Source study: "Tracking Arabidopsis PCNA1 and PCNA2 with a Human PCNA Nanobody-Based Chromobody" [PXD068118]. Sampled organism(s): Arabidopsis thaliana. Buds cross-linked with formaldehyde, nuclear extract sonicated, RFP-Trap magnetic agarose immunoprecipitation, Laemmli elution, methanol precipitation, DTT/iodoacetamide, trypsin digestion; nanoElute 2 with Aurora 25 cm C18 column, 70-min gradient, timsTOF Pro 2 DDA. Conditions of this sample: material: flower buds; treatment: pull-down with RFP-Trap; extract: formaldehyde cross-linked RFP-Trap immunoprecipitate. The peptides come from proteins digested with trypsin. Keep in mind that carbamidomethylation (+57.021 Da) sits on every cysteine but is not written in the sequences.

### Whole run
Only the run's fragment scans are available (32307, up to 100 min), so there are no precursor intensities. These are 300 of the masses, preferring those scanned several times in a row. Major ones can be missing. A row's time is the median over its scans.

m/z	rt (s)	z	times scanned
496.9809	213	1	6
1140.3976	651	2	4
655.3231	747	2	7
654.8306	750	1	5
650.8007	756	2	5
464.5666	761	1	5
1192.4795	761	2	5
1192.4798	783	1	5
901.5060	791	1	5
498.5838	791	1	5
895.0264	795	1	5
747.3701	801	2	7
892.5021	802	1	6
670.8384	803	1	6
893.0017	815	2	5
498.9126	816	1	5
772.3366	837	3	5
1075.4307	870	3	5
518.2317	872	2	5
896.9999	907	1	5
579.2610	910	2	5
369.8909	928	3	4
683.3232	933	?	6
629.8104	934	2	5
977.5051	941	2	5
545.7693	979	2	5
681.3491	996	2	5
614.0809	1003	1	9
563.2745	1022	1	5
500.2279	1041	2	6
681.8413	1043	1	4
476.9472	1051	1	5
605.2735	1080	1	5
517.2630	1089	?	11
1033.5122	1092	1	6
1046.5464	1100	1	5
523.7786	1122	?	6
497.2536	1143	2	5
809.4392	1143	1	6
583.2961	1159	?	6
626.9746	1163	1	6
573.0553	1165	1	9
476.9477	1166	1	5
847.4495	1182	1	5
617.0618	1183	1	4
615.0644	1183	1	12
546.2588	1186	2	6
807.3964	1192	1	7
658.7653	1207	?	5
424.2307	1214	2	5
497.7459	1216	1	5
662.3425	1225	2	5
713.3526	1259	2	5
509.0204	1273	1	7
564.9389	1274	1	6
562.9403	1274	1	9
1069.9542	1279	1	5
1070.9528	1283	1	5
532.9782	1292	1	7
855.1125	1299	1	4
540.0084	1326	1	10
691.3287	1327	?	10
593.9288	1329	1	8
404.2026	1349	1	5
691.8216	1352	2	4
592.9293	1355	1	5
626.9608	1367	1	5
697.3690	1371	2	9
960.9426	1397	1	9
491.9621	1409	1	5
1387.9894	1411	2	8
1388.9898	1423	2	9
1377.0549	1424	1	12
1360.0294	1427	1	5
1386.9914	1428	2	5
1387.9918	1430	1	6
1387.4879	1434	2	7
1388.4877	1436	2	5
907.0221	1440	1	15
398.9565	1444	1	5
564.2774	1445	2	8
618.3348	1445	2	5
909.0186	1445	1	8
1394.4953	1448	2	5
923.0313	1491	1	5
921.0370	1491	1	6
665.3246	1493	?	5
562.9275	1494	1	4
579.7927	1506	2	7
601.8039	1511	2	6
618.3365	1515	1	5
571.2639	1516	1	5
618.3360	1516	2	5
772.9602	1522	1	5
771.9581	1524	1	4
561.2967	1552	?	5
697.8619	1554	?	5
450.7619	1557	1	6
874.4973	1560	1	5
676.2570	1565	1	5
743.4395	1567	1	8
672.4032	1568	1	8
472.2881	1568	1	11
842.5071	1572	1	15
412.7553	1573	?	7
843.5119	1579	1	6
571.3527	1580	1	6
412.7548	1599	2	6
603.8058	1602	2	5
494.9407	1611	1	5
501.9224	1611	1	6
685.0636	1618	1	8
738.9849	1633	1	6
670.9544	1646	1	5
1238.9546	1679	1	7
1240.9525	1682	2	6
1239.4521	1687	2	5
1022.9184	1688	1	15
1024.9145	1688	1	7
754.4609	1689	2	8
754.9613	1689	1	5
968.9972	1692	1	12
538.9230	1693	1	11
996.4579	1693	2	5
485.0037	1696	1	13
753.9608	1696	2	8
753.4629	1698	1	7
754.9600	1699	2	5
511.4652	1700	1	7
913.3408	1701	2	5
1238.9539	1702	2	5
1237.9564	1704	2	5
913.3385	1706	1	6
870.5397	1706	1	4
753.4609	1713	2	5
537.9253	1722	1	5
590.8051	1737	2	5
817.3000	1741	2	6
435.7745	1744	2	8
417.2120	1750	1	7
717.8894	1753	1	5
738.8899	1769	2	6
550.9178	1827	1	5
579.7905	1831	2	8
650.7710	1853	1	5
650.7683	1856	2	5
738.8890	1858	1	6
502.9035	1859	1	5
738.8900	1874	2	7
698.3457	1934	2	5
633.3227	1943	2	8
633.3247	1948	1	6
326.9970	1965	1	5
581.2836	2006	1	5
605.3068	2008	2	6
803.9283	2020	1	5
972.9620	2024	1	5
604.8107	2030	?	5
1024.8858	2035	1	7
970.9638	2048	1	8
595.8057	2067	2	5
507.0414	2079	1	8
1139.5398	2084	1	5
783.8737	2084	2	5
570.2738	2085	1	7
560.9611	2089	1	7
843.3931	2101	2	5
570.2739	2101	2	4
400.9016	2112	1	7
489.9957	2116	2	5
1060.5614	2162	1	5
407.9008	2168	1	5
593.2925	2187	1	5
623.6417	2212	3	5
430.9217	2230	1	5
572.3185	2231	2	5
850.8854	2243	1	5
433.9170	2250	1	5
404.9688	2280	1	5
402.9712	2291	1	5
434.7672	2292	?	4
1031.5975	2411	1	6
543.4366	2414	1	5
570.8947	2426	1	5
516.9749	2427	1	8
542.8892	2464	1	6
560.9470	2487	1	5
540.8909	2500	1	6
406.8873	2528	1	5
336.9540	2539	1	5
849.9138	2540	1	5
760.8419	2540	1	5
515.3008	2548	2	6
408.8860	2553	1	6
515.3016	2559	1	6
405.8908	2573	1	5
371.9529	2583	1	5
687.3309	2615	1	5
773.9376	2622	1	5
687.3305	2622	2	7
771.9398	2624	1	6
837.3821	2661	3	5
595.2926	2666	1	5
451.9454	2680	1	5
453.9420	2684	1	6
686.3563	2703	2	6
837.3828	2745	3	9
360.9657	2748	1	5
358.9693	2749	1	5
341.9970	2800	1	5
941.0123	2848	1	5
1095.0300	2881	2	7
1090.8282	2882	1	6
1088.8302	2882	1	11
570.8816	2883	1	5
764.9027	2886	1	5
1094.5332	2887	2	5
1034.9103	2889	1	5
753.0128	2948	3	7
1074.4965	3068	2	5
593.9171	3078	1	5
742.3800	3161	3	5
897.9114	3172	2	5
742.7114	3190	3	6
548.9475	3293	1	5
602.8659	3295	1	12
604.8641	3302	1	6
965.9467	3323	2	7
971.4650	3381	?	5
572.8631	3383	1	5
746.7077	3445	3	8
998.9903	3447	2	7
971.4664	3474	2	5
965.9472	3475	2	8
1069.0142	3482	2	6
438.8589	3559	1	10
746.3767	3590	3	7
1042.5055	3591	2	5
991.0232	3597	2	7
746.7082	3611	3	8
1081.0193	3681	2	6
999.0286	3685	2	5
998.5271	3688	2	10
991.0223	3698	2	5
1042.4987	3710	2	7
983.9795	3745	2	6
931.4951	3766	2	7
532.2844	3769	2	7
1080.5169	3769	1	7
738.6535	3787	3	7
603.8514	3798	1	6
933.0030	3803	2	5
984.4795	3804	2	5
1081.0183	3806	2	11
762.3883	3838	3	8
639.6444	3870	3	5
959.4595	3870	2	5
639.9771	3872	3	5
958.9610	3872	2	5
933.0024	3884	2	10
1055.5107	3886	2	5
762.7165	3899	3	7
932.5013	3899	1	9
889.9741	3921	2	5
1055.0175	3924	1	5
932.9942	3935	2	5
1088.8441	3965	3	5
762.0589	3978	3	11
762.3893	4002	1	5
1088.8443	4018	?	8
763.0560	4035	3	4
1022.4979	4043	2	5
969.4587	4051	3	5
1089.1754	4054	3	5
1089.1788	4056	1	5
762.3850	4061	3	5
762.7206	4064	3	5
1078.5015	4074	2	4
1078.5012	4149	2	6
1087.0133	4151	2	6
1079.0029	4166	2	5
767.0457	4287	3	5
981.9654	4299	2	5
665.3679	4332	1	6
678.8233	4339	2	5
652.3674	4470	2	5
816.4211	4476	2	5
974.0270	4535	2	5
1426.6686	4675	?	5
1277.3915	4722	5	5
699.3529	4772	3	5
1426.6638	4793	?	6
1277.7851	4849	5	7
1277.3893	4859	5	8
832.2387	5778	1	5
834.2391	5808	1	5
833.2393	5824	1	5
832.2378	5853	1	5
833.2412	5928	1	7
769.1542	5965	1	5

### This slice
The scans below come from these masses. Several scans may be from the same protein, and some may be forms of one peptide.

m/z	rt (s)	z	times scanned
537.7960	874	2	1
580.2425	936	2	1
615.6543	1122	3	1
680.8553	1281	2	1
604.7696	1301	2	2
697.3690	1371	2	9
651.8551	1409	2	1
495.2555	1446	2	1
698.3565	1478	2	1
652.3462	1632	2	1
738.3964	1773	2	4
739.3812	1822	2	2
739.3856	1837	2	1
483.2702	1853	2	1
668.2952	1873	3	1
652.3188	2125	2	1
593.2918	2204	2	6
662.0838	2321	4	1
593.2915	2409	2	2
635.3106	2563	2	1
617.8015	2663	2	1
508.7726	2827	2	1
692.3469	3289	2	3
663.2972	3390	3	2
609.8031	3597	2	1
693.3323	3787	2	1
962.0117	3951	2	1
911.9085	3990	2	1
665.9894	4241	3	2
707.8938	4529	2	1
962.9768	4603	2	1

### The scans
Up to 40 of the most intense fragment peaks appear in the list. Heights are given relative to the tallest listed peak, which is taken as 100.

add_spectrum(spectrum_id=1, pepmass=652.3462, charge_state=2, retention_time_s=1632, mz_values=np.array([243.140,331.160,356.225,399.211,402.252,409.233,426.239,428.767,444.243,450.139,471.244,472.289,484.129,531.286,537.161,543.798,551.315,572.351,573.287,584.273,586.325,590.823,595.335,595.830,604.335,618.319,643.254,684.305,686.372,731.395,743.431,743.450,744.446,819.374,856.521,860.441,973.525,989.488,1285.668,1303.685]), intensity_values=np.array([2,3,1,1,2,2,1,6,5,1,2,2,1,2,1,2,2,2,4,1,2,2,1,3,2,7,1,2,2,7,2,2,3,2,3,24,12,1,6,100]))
Putative peptide: N[Deamidated]SKIEISELNR
Probability correct: 98%
Explained peaks: p = 1303.685, y7 = 860.441, y8 = 973.525, y5 = 618.319, y6 = 731.395, b4 = 444.243, b5 = 573.287, b3 = 331.160, y9++ = 551.315, y4 = 531.286, y10-NH3++ = 586.325, b6 = 686.372, b4-H2O = 426.239

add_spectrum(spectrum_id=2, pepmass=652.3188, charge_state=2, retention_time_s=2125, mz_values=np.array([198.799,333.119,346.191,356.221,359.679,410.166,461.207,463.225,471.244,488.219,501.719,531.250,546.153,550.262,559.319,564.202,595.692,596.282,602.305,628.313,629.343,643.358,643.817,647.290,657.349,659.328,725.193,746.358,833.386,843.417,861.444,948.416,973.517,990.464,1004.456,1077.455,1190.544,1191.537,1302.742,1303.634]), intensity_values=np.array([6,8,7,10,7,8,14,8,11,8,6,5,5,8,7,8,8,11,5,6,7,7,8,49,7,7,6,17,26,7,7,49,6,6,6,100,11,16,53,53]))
Putative peptide: ILEDSVWN[Deamidated]GNR
Probability correct: 75%
Alternative assignments: ILEDSVWNGN[Deamidated]R, probability 20%
Explained peaks, taking the likeliest candidate: y9 = 1077.455, p = 1303.634, y5 = 647.290, y8 = 948.416, y7 = 833.386, y6 = 746.358, y10 iso1 = 1191.537, y4 = 461.207, b4 = 471.244, y10 = 1190.544, b3 = 356.221, p-NH3++ = 643.817, b6 = 657.349, b7 = 843.417

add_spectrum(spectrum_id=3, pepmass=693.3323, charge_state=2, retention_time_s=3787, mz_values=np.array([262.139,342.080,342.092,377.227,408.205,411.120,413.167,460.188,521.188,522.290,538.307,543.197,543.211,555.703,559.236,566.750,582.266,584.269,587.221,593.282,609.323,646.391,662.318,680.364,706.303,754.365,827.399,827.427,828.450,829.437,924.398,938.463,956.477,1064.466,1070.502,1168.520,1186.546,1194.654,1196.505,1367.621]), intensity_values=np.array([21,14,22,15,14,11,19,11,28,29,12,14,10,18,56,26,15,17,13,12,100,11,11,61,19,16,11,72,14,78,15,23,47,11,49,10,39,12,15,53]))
Putative peptide: SLN[Deamidated]NQ[Deamidated]FASFIDK
Probability correct: 85%
Alternative assignments: SLNN[Deamidated]Q[Deamidated]FASFIDK, probability 5%
Explained peaks, taking the likeliest candidate: y5 = 609.323, y7 = 827.427, y6 = 680.364, b5 = 559.236, y9 = 1070.502, y8 = 956.477, y4 = 522.290, y8-H2O = 938.463, y2 = 262.139, b4-NH3 = 413.167, b6 = 706.303, y10-H2O++ = 584.269, y10++ = 593.282, y10-NH3 = 1168.520

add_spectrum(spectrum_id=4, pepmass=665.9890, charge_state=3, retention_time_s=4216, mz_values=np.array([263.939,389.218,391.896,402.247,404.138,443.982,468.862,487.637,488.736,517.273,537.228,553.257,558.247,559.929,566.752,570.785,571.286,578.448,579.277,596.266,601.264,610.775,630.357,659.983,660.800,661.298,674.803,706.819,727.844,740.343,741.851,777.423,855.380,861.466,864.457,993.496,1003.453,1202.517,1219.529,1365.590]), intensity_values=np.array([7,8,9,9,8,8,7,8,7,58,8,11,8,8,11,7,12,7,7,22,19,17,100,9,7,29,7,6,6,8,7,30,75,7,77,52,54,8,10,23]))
Putative peptide: THN[Deamidated]LEPYFESFIN[Deamidated]NLR
Probability correct: 85%
Alternative assignments: THN[Deamidated]LEPYFESFINN[Deamidated]LR, probability 5%
Explained peaks, taking the likeliest candidate: y5 = 630.357, y7 = 864.457, y4 = 517.273, b8 = 1003.453, y8 = 993.496, y6 = 777.423, b5 = 596.266, b10-H2O++ = 601.264, b9++ = 566.752, b10 = 1219.529, y3 = 402.247, p-H2O+++ = 659.983, y6++ = 389.218, b12++ = 740.343, y9++ = 570.785, b11-H2O++ = 674.803, y8-NH3++ = 488.736

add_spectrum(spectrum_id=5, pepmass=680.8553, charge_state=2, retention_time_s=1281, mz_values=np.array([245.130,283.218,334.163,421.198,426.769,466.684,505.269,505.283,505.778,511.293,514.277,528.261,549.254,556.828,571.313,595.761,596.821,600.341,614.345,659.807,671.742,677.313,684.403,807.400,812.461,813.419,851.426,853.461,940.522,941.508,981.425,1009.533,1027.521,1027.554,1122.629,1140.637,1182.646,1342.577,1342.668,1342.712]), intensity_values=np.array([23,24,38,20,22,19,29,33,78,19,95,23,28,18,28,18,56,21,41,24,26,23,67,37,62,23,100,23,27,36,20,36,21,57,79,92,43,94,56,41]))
Putative peptide: KQISNLQQSISD
Probability correct: 99%
Explained peaks: b9++ = 514.277, b10 = 1140.637, b10-H2O = 1122.629, b6 = 684.403, b7 = 812.461, b9 = 1027.554, b11++ = 614.345, y3 = 334.163, b9-H2O = 1009.533, b9-H2O++ = 505.269, b5 = 571.313, y5 = 549.254, b8 = 940.522, y6 = 677.313, y4 = 421.198

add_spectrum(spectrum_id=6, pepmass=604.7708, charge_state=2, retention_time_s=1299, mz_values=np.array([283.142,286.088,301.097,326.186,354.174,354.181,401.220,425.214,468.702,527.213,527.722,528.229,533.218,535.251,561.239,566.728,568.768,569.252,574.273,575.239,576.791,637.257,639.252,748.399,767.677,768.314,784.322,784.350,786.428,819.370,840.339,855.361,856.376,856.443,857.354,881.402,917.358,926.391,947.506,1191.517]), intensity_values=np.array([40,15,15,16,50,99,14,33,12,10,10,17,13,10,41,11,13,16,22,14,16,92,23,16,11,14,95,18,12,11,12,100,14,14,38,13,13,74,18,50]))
Putative peptide: [Delta:H(2)C(2)]-AGQAAFGNMCR
Probability correct: 85%
Alternative assignments: something unlisted, probability 15%
Explained peaks: y7 = 855.361, y6 = 784.322, y5 = 637.257, y8 = 926.391, b4 = 354.174, b3 = 283.142, b9-NH3 = 857.354, b5 = 425.214, b9-H2O = 856.376, y9++ = 527.722

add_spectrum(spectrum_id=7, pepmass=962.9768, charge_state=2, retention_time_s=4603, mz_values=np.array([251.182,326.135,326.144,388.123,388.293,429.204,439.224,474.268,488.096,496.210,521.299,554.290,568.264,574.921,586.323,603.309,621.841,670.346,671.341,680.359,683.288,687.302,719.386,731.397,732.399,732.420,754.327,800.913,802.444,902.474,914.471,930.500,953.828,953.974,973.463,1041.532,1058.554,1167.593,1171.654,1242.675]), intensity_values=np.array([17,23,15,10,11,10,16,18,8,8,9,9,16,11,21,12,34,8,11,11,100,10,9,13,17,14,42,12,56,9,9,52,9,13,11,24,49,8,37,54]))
Putative peptide: LN[Ammonia-loss]DLEDALQQAKEDLAR
Probability correct: 70%
Alternative assignments: something unlisted, probability 30%
Explained peaks: b6 = 683.288, y7 = 802.444, y11 = 1242.675, y8 = 930.500, y9 = 1058.554, b7 = 754.327, y10 = 1171.654, y11++ = 621.841, y9-NH3 = 1041.532, b3 = 326.135, y10++ = 586.323, y4 = 474.268, b4 = 439.224, b5 = 568.264, y6 = 731.397, p-H2O++ = 953.974, y5 = 603.309, y12-H2O++ = 670.346

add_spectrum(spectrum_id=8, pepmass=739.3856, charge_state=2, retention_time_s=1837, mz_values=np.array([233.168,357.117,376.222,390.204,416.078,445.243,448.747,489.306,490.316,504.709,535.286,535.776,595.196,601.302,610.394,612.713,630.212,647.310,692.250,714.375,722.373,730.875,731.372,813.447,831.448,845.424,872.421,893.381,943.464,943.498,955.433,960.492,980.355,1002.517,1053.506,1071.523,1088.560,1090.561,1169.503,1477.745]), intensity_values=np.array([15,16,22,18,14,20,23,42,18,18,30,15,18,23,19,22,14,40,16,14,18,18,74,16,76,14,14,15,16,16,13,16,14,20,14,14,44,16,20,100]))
Putative peptide: FLEQQ[Deamidated]N[Deamidated]QVLQTK
Probability correct: 35%
Alternative assignments: FLEQQ[Deamidated]NQ[Deamidated]VLQTK, probability 20%; something unlisted, probability 45%
Explained peaks, taking the likeliest candidate: y7 = 831.448, y9 = 1088.560, y4 = 489.306, b5 = 647.310, y3 = 376.222, b3 = 390.204, p-NH3++ = 730.875, y8-NH3 = 943.464, y8 = 960.492, y7-H2O = 813.447, a2 = 233.168, y9-H2O++ = 535.776, y9-NH3 = 1071.523

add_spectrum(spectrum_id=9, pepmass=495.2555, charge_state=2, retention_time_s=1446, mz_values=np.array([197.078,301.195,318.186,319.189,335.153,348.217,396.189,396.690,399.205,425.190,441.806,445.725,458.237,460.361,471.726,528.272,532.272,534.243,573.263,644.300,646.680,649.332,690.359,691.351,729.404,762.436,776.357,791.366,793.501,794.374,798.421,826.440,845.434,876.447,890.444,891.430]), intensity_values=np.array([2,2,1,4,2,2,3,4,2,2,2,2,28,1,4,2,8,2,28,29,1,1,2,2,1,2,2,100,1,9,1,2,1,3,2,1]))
Putative peptide: VVFADPEGR
Probability correct: 99%
Explained peaks: y7 = 791.366, y6 = 644.300, y4 = 458.237, y5 = 573.263, b5 = 532.272, y7++ = 396.189, y8++ = 445.725, y8 = 890.444

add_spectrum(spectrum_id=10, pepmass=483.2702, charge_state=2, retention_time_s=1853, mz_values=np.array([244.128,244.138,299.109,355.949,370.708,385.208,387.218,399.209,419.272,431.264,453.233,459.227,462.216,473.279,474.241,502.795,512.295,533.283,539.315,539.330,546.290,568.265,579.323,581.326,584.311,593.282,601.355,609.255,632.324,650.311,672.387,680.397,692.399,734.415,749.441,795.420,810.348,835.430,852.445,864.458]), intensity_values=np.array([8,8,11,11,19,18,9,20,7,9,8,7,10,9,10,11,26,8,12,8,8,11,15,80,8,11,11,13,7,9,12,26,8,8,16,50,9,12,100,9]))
Putative peptide: LGN[Deamidated]VYTIGK
Probability correct: 98%
Explained peaks: y8 = 852.445, y5 = 581.326, y7 = 795.420, y6 = 680.397, b4 = 385.208

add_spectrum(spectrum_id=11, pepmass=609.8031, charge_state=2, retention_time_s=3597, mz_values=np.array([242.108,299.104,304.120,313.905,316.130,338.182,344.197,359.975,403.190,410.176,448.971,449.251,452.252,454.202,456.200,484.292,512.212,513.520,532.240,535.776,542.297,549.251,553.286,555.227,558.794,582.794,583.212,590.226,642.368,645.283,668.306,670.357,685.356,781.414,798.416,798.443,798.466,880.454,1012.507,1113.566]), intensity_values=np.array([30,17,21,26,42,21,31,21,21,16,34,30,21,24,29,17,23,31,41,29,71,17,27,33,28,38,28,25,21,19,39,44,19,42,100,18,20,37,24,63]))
Putative peptide: WELLQQVDTS
Probability correct: 99%
Explained peaks: b6 = 798.416, b4 = 542.297, b9 = 1113.566, b5 = 670.357, b2 = 316.130, b7-NH3 = 880.454, b8 = 1012.507, y3-H2O = 304.120, y5 = 549.251

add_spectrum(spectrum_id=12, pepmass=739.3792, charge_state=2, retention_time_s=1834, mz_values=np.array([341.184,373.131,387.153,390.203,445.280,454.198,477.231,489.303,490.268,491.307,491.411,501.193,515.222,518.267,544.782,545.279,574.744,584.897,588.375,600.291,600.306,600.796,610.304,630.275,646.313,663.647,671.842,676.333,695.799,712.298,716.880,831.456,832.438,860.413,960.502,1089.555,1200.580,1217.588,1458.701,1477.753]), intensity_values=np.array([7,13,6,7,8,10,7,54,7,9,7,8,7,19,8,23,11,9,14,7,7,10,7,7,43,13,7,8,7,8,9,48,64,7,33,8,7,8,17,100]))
Putative peptide: FLEQQ[Deamidated]N[Deamidated]QVLQTK
Probability correct: 50%
Alternative assignments: FLEQQ[Deamidated]NQ[Deamidated]VLQTK, probability 40%; FLEQQN[Deamidated]Q[Deamidated]VLQTK, probability 10%
Explained peaks, taking the likeliest candidate: p = 1477.753, y4 = 489.303, y7 = 831.456, y8 = 960.502, b4 = 518.267, y5 = 588.375, y10-NH3++ = 600.796, QQ[Deamidated]N[Deamidated]Q internal = 501.193, y10 = 1217.588, y9++ = 544.782, y10-NH3 = 1200.580, a4 = 490.268, b3 = 390.203, y10-H2O++ = 600.306, b5-NH3 = 630.275, EQQ[Deamidated] internal = 387.153

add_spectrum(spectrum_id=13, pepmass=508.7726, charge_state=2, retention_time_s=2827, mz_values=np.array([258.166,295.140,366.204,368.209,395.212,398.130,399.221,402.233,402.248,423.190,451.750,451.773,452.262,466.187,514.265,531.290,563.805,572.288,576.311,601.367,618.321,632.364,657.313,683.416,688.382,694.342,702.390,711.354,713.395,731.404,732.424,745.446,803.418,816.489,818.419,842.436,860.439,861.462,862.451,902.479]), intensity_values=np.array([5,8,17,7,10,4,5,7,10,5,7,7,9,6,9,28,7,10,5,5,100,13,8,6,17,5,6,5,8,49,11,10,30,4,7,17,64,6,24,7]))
Putative peptide: VGELIGGSQ[Deamidated]R
Probability correct: 65%
Alternative assignments: something unlisted, probability 35%
Explained peaks: y6 = 618.321, y8 = 860.439, y7 = 731.404, b9 = 842.436, y7++ = 366.204, b8 = 713.395, b4 = 399.221

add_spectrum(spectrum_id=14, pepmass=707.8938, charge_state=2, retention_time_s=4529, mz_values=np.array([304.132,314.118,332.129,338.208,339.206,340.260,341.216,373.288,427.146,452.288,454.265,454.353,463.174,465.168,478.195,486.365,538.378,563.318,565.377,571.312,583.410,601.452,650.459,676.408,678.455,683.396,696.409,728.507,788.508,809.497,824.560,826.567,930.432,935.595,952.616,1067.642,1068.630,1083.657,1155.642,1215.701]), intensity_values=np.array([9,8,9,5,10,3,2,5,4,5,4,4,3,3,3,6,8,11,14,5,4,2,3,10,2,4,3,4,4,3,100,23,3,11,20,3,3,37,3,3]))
Putative peptide: [Acetyl]-ASMMQPQIILLK
Probability correct: 90%
Explained peaks: y7 = 824.560, y9 = 1083.657, y8 = 952.616, y8-NH3 = 935.595, a3 = 304.132, b3 = 332.129, b3-H2O = 314.118, y4 = 486.365, y3 = 373.288, PQII internal = 452.288, IIL internal = 340.260, b4 = 463.174, PQIILL internal = 678.455

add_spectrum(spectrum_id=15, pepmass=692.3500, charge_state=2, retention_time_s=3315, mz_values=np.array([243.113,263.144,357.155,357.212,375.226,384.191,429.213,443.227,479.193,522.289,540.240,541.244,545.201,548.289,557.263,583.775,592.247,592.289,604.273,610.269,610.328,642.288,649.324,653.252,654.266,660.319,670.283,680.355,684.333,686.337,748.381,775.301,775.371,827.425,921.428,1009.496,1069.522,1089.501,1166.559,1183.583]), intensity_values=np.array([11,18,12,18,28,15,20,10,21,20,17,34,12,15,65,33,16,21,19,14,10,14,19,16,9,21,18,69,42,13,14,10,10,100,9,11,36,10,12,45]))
Relative to scan 3, this peptide measures about 1.96 Da lighter. The peaks in common include scan 3's y4, y6 and y7. Moved by the same mass, divided by the ion's charge: that scan's b5 to 557.263, y10++ to 592.289.
Putative peptide: SLNNQFASFIDK
Probability correct: 99%
Explained peaks: y7 = 827.425, y6 = 680.355, b5 = 557.263, y10 = 1183.583, y9 = 1069.522, y10-NH3++ = 583.775, y3 = 375.226, y10++ = 592.289, b4 = 429.213, y4 = 522.289, y3-H2O = 357.212, b5-NH3 = 540.240, b6-H2O = 686.337, y10-NH3 = 1166.559, b7 = 775.371

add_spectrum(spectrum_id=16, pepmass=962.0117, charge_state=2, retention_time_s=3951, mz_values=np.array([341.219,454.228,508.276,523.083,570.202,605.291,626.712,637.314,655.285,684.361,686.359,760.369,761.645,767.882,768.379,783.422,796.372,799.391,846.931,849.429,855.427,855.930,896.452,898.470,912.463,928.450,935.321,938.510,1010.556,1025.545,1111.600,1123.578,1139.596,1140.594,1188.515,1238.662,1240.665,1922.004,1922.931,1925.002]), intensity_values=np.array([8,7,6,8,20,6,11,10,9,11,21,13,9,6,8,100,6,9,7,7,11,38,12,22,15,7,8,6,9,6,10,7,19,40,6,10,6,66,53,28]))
Putative peptide: VLQN[Deamidated]DIDLLNPPAELEK with an M+1 precursor
Probability correct: 90%
Explained peaks: y7 = 783.422, p = 1922.004, b10 iso1 = 1140.594, y15++ iso1 = 855.930, y6 = 686.359, b10 = 1139.596, b8 = 912.463, b6 = 684.361, y15++ = 855.427, PPAELE internal = 637.314, y11 = 1238.662, a10 = 1111.600, b7 = 799.391, y9 = 1010.556, b3 = 341.219, y15-NH3++ = 846.931, PPAEL internal = 508.276, b9 = 1025.545

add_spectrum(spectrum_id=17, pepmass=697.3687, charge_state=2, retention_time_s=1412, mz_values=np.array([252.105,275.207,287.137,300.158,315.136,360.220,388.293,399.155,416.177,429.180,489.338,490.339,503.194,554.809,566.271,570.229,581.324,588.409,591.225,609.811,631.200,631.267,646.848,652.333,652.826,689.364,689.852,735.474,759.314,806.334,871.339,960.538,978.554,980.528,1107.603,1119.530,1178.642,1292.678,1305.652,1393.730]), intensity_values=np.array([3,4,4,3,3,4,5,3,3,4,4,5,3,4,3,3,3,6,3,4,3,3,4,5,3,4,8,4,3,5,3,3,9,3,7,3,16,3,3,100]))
Putative peptide: TNAENEFVTIKK
Probability correct: 99%
Explained peaks: p = 1393.730, y10 = 1178.642, y8 = 978.554, y9 = 1107.603, y5 = 588.409, y3 = 388.293, b7 = 806.334, y4 = 489.338, y6 = 735.474, b3 = 287.137, y11++ = 646.848, y2 = 275.207, b4 = 416.177, y11 = 1292.678, y8-H2O = 960.538, b4-NH3 = 399.155, b10 = 1119.530

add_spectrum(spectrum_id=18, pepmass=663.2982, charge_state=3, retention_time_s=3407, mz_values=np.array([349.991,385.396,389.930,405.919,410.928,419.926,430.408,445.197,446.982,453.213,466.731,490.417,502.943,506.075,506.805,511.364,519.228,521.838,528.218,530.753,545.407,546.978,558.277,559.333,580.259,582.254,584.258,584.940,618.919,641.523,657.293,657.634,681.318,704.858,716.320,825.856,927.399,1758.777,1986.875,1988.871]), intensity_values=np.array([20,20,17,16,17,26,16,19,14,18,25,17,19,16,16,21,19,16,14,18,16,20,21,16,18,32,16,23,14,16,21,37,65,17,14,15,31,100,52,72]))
Putative peptide: LDSELKN[Deamidated]MQDMVEDYR with an M+1 precursor
Probability correct: 85%
Alternative assignments: something unlisted, probability 15%
Explained peaks: y14 = 1758.777, y5 = 681.318, p = 1986.875, y4 = 582.254, y7 = 927.399, b8++ = 466.731, b5 = 558.277, p-NH3+++ = 657.293, b4 = 445.197, y8-H2O++ = 519.228, y3 = 453.213, b9++ = 530.753, y8++ = 528.218

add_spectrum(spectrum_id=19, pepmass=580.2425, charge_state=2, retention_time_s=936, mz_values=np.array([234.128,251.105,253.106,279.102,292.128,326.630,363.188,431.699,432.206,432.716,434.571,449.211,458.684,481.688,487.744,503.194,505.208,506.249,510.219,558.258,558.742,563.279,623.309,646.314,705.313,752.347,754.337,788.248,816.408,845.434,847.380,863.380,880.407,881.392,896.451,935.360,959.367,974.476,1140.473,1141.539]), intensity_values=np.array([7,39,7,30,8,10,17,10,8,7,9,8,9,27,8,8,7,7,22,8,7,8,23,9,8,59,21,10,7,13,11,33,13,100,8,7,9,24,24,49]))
Putative peptide: DYQ[Deamidated]ELM[Oxidation]N[Deamidated]TK
Probability correct: 95%
Alternative assignments: DYQELM[Oxidation]N[Deamidated]TK with an M+1 precursor, probability 5%
Explained peaks, taking the likeliest candidate: y7 = 881.392, y6 = 752.347, a2 = 251.105, y7-H2O = 863.380, b2 = 279.102, y5 = 623.309, y4 = 510.219, y3 = 363.188

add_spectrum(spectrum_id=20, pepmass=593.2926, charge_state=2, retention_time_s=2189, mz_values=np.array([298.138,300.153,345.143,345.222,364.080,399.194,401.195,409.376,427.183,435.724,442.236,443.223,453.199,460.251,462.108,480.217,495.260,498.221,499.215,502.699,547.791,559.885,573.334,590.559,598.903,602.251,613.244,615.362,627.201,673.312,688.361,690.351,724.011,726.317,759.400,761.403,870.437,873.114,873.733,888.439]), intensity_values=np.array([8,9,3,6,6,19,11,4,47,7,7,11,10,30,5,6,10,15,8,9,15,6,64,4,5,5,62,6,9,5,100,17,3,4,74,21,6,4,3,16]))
Putative peptide: not identified

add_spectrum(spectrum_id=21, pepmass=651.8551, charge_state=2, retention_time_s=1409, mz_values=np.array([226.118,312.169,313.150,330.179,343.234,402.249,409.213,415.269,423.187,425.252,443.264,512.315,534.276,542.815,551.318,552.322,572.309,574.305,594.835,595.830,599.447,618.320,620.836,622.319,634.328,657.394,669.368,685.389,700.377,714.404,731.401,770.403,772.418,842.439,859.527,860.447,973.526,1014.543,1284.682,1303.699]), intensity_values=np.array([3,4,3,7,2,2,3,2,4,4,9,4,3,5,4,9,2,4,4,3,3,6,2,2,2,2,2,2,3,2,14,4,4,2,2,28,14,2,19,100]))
Compared with scan 1, this peptide measures about 0.98 Da lighter. Shared peaks include scan 1's y5, y6, y7, y8 and y9++. Moved by the same mass: scan 1's b3 to 330.179, b4 to 443.264, b5 to 572.309, b6 to 685.389.
Putative peptide: NSKIEISELNR
Probability correct: 99%
Explained peaks: y7 = 860.447, y6 = 731.401, y8 = 973.526, b4 = 443.264, b3 = 330.179, y5 = 618.320, y9++ = 551.318, y10++ = 594.835, b4-H2O = 425.252, b7 = 772.418, b3-H2O = 312.169, b3-NH3 = 313.150, b5 = 572.309, y3 = 402.249, b6 = 685.389, a4 = 415.269, a6 = 657.394, b9 = 1014.543, y7-H2O = 842.439

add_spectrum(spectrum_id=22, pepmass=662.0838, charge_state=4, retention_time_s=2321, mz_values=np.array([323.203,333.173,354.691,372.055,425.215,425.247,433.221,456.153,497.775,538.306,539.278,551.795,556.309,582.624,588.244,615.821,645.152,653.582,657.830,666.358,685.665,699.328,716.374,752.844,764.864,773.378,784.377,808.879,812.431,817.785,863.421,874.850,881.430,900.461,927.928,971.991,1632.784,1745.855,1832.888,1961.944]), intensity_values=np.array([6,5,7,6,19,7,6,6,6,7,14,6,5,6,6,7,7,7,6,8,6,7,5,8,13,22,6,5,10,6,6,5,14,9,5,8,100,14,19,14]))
Putative peptide: QISNLQQSISDAEQRGEN[Deamidated]ALKDAK with an M+1 precursor
Probability correct: 85%
Alternative assignments: something unlisted, probability 15%
Explained peaks: y15 = 1632.784, y14++ = 773.378, y17 = 1832.888, b4-H2O = 425.215, b8-H2O = 881.430, b5-NH3 = 539.278, y16 = 1745.855, y14-NH3++ = 764.864, b7 = 812.431, b6-H2O = 666.358, y18-H2O++ = 971.991, b5-H2O = 538.306, y11++ = 615.821, y6++ = 323.203, y16+++ = 582.624, y10++ = 551.795, y3 = 333.173, b5 = 556.309

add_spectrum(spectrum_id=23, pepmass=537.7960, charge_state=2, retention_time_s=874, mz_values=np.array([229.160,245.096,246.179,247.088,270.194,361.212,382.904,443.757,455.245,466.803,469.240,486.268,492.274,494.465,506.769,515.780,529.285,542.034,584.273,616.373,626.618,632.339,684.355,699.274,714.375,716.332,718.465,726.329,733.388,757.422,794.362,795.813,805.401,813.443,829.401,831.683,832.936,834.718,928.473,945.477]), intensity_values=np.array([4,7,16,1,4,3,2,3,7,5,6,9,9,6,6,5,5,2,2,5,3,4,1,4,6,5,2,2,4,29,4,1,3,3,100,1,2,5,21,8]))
Putative peptide: LRSEIDN[Deamidated]VK
Probability correct: 95%
Explained peaks: b7 = 829.401, b8 = 928.473, y2 = 246.179, b4 = 486.268, b6 = 714.375, b4-NH3 = 469.240, p-NH3++ = 529.285, b2 = 270.194, y3 = 361.212, y7 = 805.401

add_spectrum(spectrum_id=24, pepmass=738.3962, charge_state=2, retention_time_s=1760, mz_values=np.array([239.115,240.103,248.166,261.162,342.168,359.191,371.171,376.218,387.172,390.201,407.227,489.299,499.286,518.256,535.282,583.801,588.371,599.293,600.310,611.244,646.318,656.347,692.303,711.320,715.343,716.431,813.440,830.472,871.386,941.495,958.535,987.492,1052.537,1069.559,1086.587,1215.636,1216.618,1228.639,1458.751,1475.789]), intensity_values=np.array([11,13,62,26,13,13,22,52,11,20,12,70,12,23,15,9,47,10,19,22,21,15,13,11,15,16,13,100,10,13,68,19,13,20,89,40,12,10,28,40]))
Putative peptide: FLEQQNQVLQTK
Probability correct: 99%
Explained peaks: y7 = 830.472, y9 = 1086.587, y4 = 489.299, y8 = 958.535, y3 = 376.218, y5 = 588.371, p = 1475.789, y10 = 1215.636, b2 = 261.162, b4 = 518.256, b5 = 646.318, y9-NH3 = 1069.559, b3 = 390.201, b8 = 987.492, y6 = 716.431, y9-NH3++ = 535.282, y11-NH3++ = 656.347, y8-NH3 = 941.495, y7-NH3 = 813.440, y3-NH3 = 359.191, y7-NH3++ = 407.227, b10 = 1228.639, b7-NH3 = 871.386

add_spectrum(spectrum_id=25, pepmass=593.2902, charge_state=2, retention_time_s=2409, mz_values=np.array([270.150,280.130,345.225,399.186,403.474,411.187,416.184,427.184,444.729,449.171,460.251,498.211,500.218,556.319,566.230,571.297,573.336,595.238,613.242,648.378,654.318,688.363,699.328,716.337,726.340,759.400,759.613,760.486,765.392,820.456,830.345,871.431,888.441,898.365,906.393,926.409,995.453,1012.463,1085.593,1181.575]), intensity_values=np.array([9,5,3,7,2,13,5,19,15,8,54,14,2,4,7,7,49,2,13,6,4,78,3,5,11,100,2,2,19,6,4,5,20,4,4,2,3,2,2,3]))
Putative peptide: no confident match

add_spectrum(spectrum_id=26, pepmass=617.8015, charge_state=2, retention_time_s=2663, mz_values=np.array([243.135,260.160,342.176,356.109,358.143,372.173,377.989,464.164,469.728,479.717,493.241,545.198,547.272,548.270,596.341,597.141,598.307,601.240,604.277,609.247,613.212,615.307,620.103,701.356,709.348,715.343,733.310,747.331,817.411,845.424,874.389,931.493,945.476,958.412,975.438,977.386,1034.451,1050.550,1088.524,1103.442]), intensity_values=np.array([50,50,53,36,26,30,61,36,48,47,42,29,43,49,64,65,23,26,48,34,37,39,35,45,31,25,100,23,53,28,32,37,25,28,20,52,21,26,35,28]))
Putative peptide: no reliable match

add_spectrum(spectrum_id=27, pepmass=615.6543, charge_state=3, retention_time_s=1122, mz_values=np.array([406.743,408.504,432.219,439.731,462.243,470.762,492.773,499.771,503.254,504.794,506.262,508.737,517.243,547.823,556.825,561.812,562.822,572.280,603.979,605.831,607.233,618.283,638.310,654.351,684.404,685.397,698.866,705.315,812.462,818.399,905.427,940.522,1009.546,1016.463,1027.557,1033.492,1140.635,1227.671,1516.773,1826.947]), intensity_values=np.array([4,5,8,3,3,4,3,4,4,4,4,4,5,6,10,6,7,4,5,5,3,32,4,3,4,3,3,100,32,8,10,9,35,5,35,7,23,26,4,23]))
Compared with scan 5, the neutral mass is about 484.25 Da heavier. Recurring here: that scan's b6, b7, b8, b9 and b10. Shifted by that mass: that scan's y3 to 818.399 (y7 here), y4 to 905.427 (y8 here), y5 to 1033.492 (y9 here).
Putative peptide: KQISNLQQSISDAEQR
Probability correct: 99%
Explained peaks: y6 = 705.315, b9-H2O = 1009.546, b9 = 1027.557, b7 = 812.462, y5 = 618.283, b11 = 1227.671, b10 = 1140.635, y8 = 905.427, b8 = 940.522, y7 = 818.399, y3 = 432.219, y9 = 1033.492, b10-H2O++ = 561.812, y9-NH3 = 1016.463, b11-NH3++ = 605.831, y9++ = 517.243, b8++ = 470.762, y10-H2O++ = 572.280, b6 = 684.404, y4 = 503.254, y9-NH3++ = 508.737, b13-NH3++ = 698.866, b8-NH3++ = 462.243

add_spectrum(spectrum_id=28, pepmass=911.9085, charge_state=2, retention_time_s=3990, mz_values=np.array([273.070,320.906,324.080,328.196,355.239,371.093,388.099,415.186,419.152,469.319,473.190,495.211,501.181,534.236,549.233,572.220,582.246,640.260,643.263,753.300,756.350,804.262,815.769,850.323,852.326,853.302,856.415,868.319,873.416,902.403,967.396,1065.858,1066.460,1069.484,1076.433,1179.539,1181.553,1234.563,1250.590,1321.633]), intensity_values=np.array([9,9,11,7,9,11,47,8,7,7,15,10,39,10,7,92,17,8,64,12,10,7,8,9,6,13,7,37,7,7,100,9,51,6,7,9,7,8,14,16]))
Putative peptide: unassigned

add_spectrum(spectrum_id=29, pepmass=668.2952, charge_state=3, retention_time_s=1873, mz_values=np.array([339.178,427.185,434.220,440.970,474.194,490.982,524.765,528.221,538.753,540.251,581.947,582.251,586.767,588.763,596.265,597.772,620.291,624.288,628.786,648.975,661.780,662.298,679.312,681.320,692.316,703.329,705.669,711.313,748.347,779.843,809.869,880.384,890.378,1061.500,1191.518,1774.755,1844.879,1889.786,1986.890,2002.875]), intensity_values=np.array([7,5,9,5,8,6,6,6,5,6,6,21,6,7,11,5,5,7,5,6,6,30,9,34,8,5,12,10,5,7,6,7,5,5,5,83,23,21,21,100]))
Putative peptide: LDSELKN[Deamidated]M[Oxidation]QDMVEDYR
Probability correct: 75%
Alternative assignments: LDSELKNM[Oxidation]Q[Deamidated]DMVEDYR, probability 20%
Explained peaks, taking the likeliest candidate: p = 2002.875, y14 = 1774.755, y5 = 681.320, p-H2O+++ = 662.298, y15 = 1889.786, y4 = 582.251, b10++ = 596.265, b12++ = 711.313, y12++ = 779.843, y8++ = 528.221, b11++ = 661.780, b10 = 1191.518, b4-H2O = 427.185, b9++ = 538.753

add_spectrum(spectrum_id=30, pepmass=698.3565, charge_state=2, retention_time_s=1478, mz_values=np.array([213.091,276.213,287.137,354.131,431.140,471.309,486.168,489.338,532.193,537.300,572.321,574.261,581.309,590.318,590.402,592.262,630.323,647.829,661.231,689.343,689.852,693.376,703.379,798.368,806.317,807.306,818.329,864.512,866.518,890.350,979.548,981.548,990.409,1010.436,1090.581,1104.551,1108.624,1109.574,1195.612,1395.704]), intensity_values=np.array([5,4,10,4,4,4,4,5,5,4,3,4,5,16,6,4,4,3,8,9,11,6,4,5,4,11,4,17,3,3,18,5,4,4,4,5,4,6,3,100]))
Putative peptide: TN[Deamidated]AEN[Deamidated]EFVTIKK
Probability correct: 98%
Explained peaks: p = 1395.704, y8 = 979.548, y7 = 864.512, y10++ = 590.318, p-NH3++ = 689.852, p-H2O++ = 689.343, b6 = 661.231, y4 = 489.338, y10-H2O++ = 581.309, b5 = 532.193, y9-H2O = 1090.581, b9-H2O = 990.409, N[Deamidated]AEN[Deamidated] internal = 431.140, y11++ = 647.829, b8-NH3 = 890.350

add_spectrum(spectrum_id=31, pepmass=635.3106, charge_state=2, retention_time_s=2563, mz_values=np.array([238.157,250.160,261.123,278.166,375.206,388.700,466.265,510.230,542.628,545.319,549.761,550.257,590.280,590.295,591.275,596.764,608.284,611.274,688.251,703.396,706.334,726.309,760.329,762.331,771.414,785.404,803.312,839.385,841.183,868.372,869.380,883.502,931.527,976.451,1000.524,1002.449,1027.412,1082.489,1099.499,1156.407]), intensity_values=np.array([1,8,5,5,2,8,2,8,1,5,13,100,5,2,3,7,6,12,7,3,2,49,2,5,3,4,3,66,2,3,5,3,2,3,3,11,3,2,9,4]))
Putative peptide: GIPYLN[Deamidated]TYDGR
Probability correct: 99%
Explained peaks: y9++ = 550.257, y7 = 839.385, y6 = 726.309, y5 = 611.274, y8 = 1002.449, y9 = 1099.499, y4 = 510.230, PY internal = 261.123, PYLN[Deamidated]T internal = 590.280, y9-NH3 = 1082.489

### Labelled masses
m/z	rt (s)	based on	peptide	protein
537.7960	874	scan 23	LRSEIDN[Deamidated]VK	KRT1 of Homo sapiens (or a close relative), a contaminant
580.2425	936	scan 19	DYQ[Deamidated]ELM[Oxidation]N[Deamidated]TK	KRT1 of Homo sapiens (or a close relative), a contaminant
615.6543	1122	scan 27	KQISNLQQSISDAEQR	KRT1 of Homo sapiens (or a close relative), a contaminant
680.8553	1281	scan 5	KQISNLQQSISD	KRT1 of Homo sapiens (or a close relative), a contaminant
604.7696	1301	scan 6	[Delta:H(2)C(2)]-AGQAAFGNMCR	RPL4D (or a close relative)
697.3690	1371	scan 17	TNAENEFVTIKK	KRT1 of Homo sapiens (or a close relative), a contaminant
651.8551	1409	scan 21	NSKIEISELNR	KRT1 of Homo sapiens (or a close relative), a contaminant
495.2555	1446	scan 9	VVFADPEGR	RRM domain-containing protein (A0A178W0G5)
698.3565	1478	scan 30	TN[Deamidated]AEN[Deamidated]EFVTIKK	KRT1 of Homo sapiens (or a close relative), a contaminant
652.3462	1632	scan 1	N[Deamidated]SKIEISELNR	KRT1 of Homo sapiens (or a close relative), a contaminant
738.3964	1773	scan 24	FLEQQNQVLQTK	KRT1 of Homo sapiens (or a close relative), a contaminant
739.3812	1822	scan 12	FLEQQ[Deamidated]N[Deamidated]QVLQTK (site uncertain)	KRT1 of Homo sapiens (or a close relative), a contaminant
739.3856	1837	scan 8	FLEQQ[Deamidated]N[Deamidated]QVLQTK (only a guess)	KRT1 of Homo sapiens (or a close relative), a contaminant, if the peptide is right
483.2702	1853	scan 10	LGN[Deamidated]VYTIGK	RPS4A (or a close relative)
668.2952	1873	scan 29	LDSELKN[Deamidated]M[Oxidation]QDMVEDYR (site uncertain)	KRT1 of Homo sapiens (or a close relative), a contaminant
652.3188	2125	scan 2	ILEDSVWN[Deamidated]GNR (site uncertain)	RICE1
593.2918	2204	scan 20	unknown	-
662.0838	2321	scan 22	QISNLQQSISDAEQRGEN[Deamidated]ALKDAK with an M+1 precursor	KRT1 of Homo sapiens (or a close relative), a contaminant
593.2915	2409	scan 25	unknown	-
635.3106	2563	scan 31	GIPYLN[Deamidated]TYDGR	RPS4A (or a close relative)
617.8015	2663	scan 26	unknown	-
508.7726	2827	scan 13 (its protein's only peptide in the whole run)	VGELIGGSQ[Deamidated]R (uncertain)	SYNC1 (or a close relative), if the peptide is right (rests on one peptide)
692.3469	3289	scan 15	SLNNQFASFIDK	KRT1 of Homo sapiens (or a close relative), a contaminant
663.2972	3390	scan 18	LDSELKN[Deamidated]MQDMVEDYR with an M+1 precursor	KRT1 of Homo sapiens (or a close relative), a contaminant
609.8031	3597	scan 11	WELLQQVDTS	KRT1 of Homo sapiens (or a close relative), a contaminant
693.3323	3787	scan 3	SLN[Deamidated]NQ[Deamidated]FASFIDK (site uncertain)	KRT1 of Homo sapiens (or a close relative), a contaminant
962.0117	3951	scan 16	VLQN[Deamidated]DIDLLNPPAELEK with an M+1 precursor	RPS27A (or a close relative)
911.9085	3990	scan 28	unknown	-
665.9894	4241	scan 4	THN[Deamidated]LEPYFESFIN[Deamidated]NLR (site uncertain)	KRT1 of Homo sapiens (or a close relative), a contaminant
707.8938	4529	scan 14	[Acetyl]-ASMMQPQIILLK	CCT7
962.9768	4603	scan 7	LN[Ammonia-loss]DLEDALQQAKEDLAR (uncertain)	KRT1 of Homo sapiens (or a close relative), a contaminant, if the peptide is right

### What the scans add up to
- Scans 1, 3, 4, 5, 11, 12, 15, 17, 18, 19, 21, 22, 23, 24, 27, 29 and 30: 12 peptides of Keratin, type II cytoskeletal 1 (KRT1, P04264, Homo sapiens), a common contaminant. These scans cover residues 186-197, 200-221, 224-239, 252-267, 278-289, 393-403, 408-441 and 464-472 of its 644 residues. Scans 7 and 8 may belong here too.
- Scans 10 and 31: 2 peptides of Small ribosomal subunit protein eS4z (RPS4A, Q93VH9). These scans cover residues 135-145 and 222-230 of its 261 residues. Each could also come from a close relative.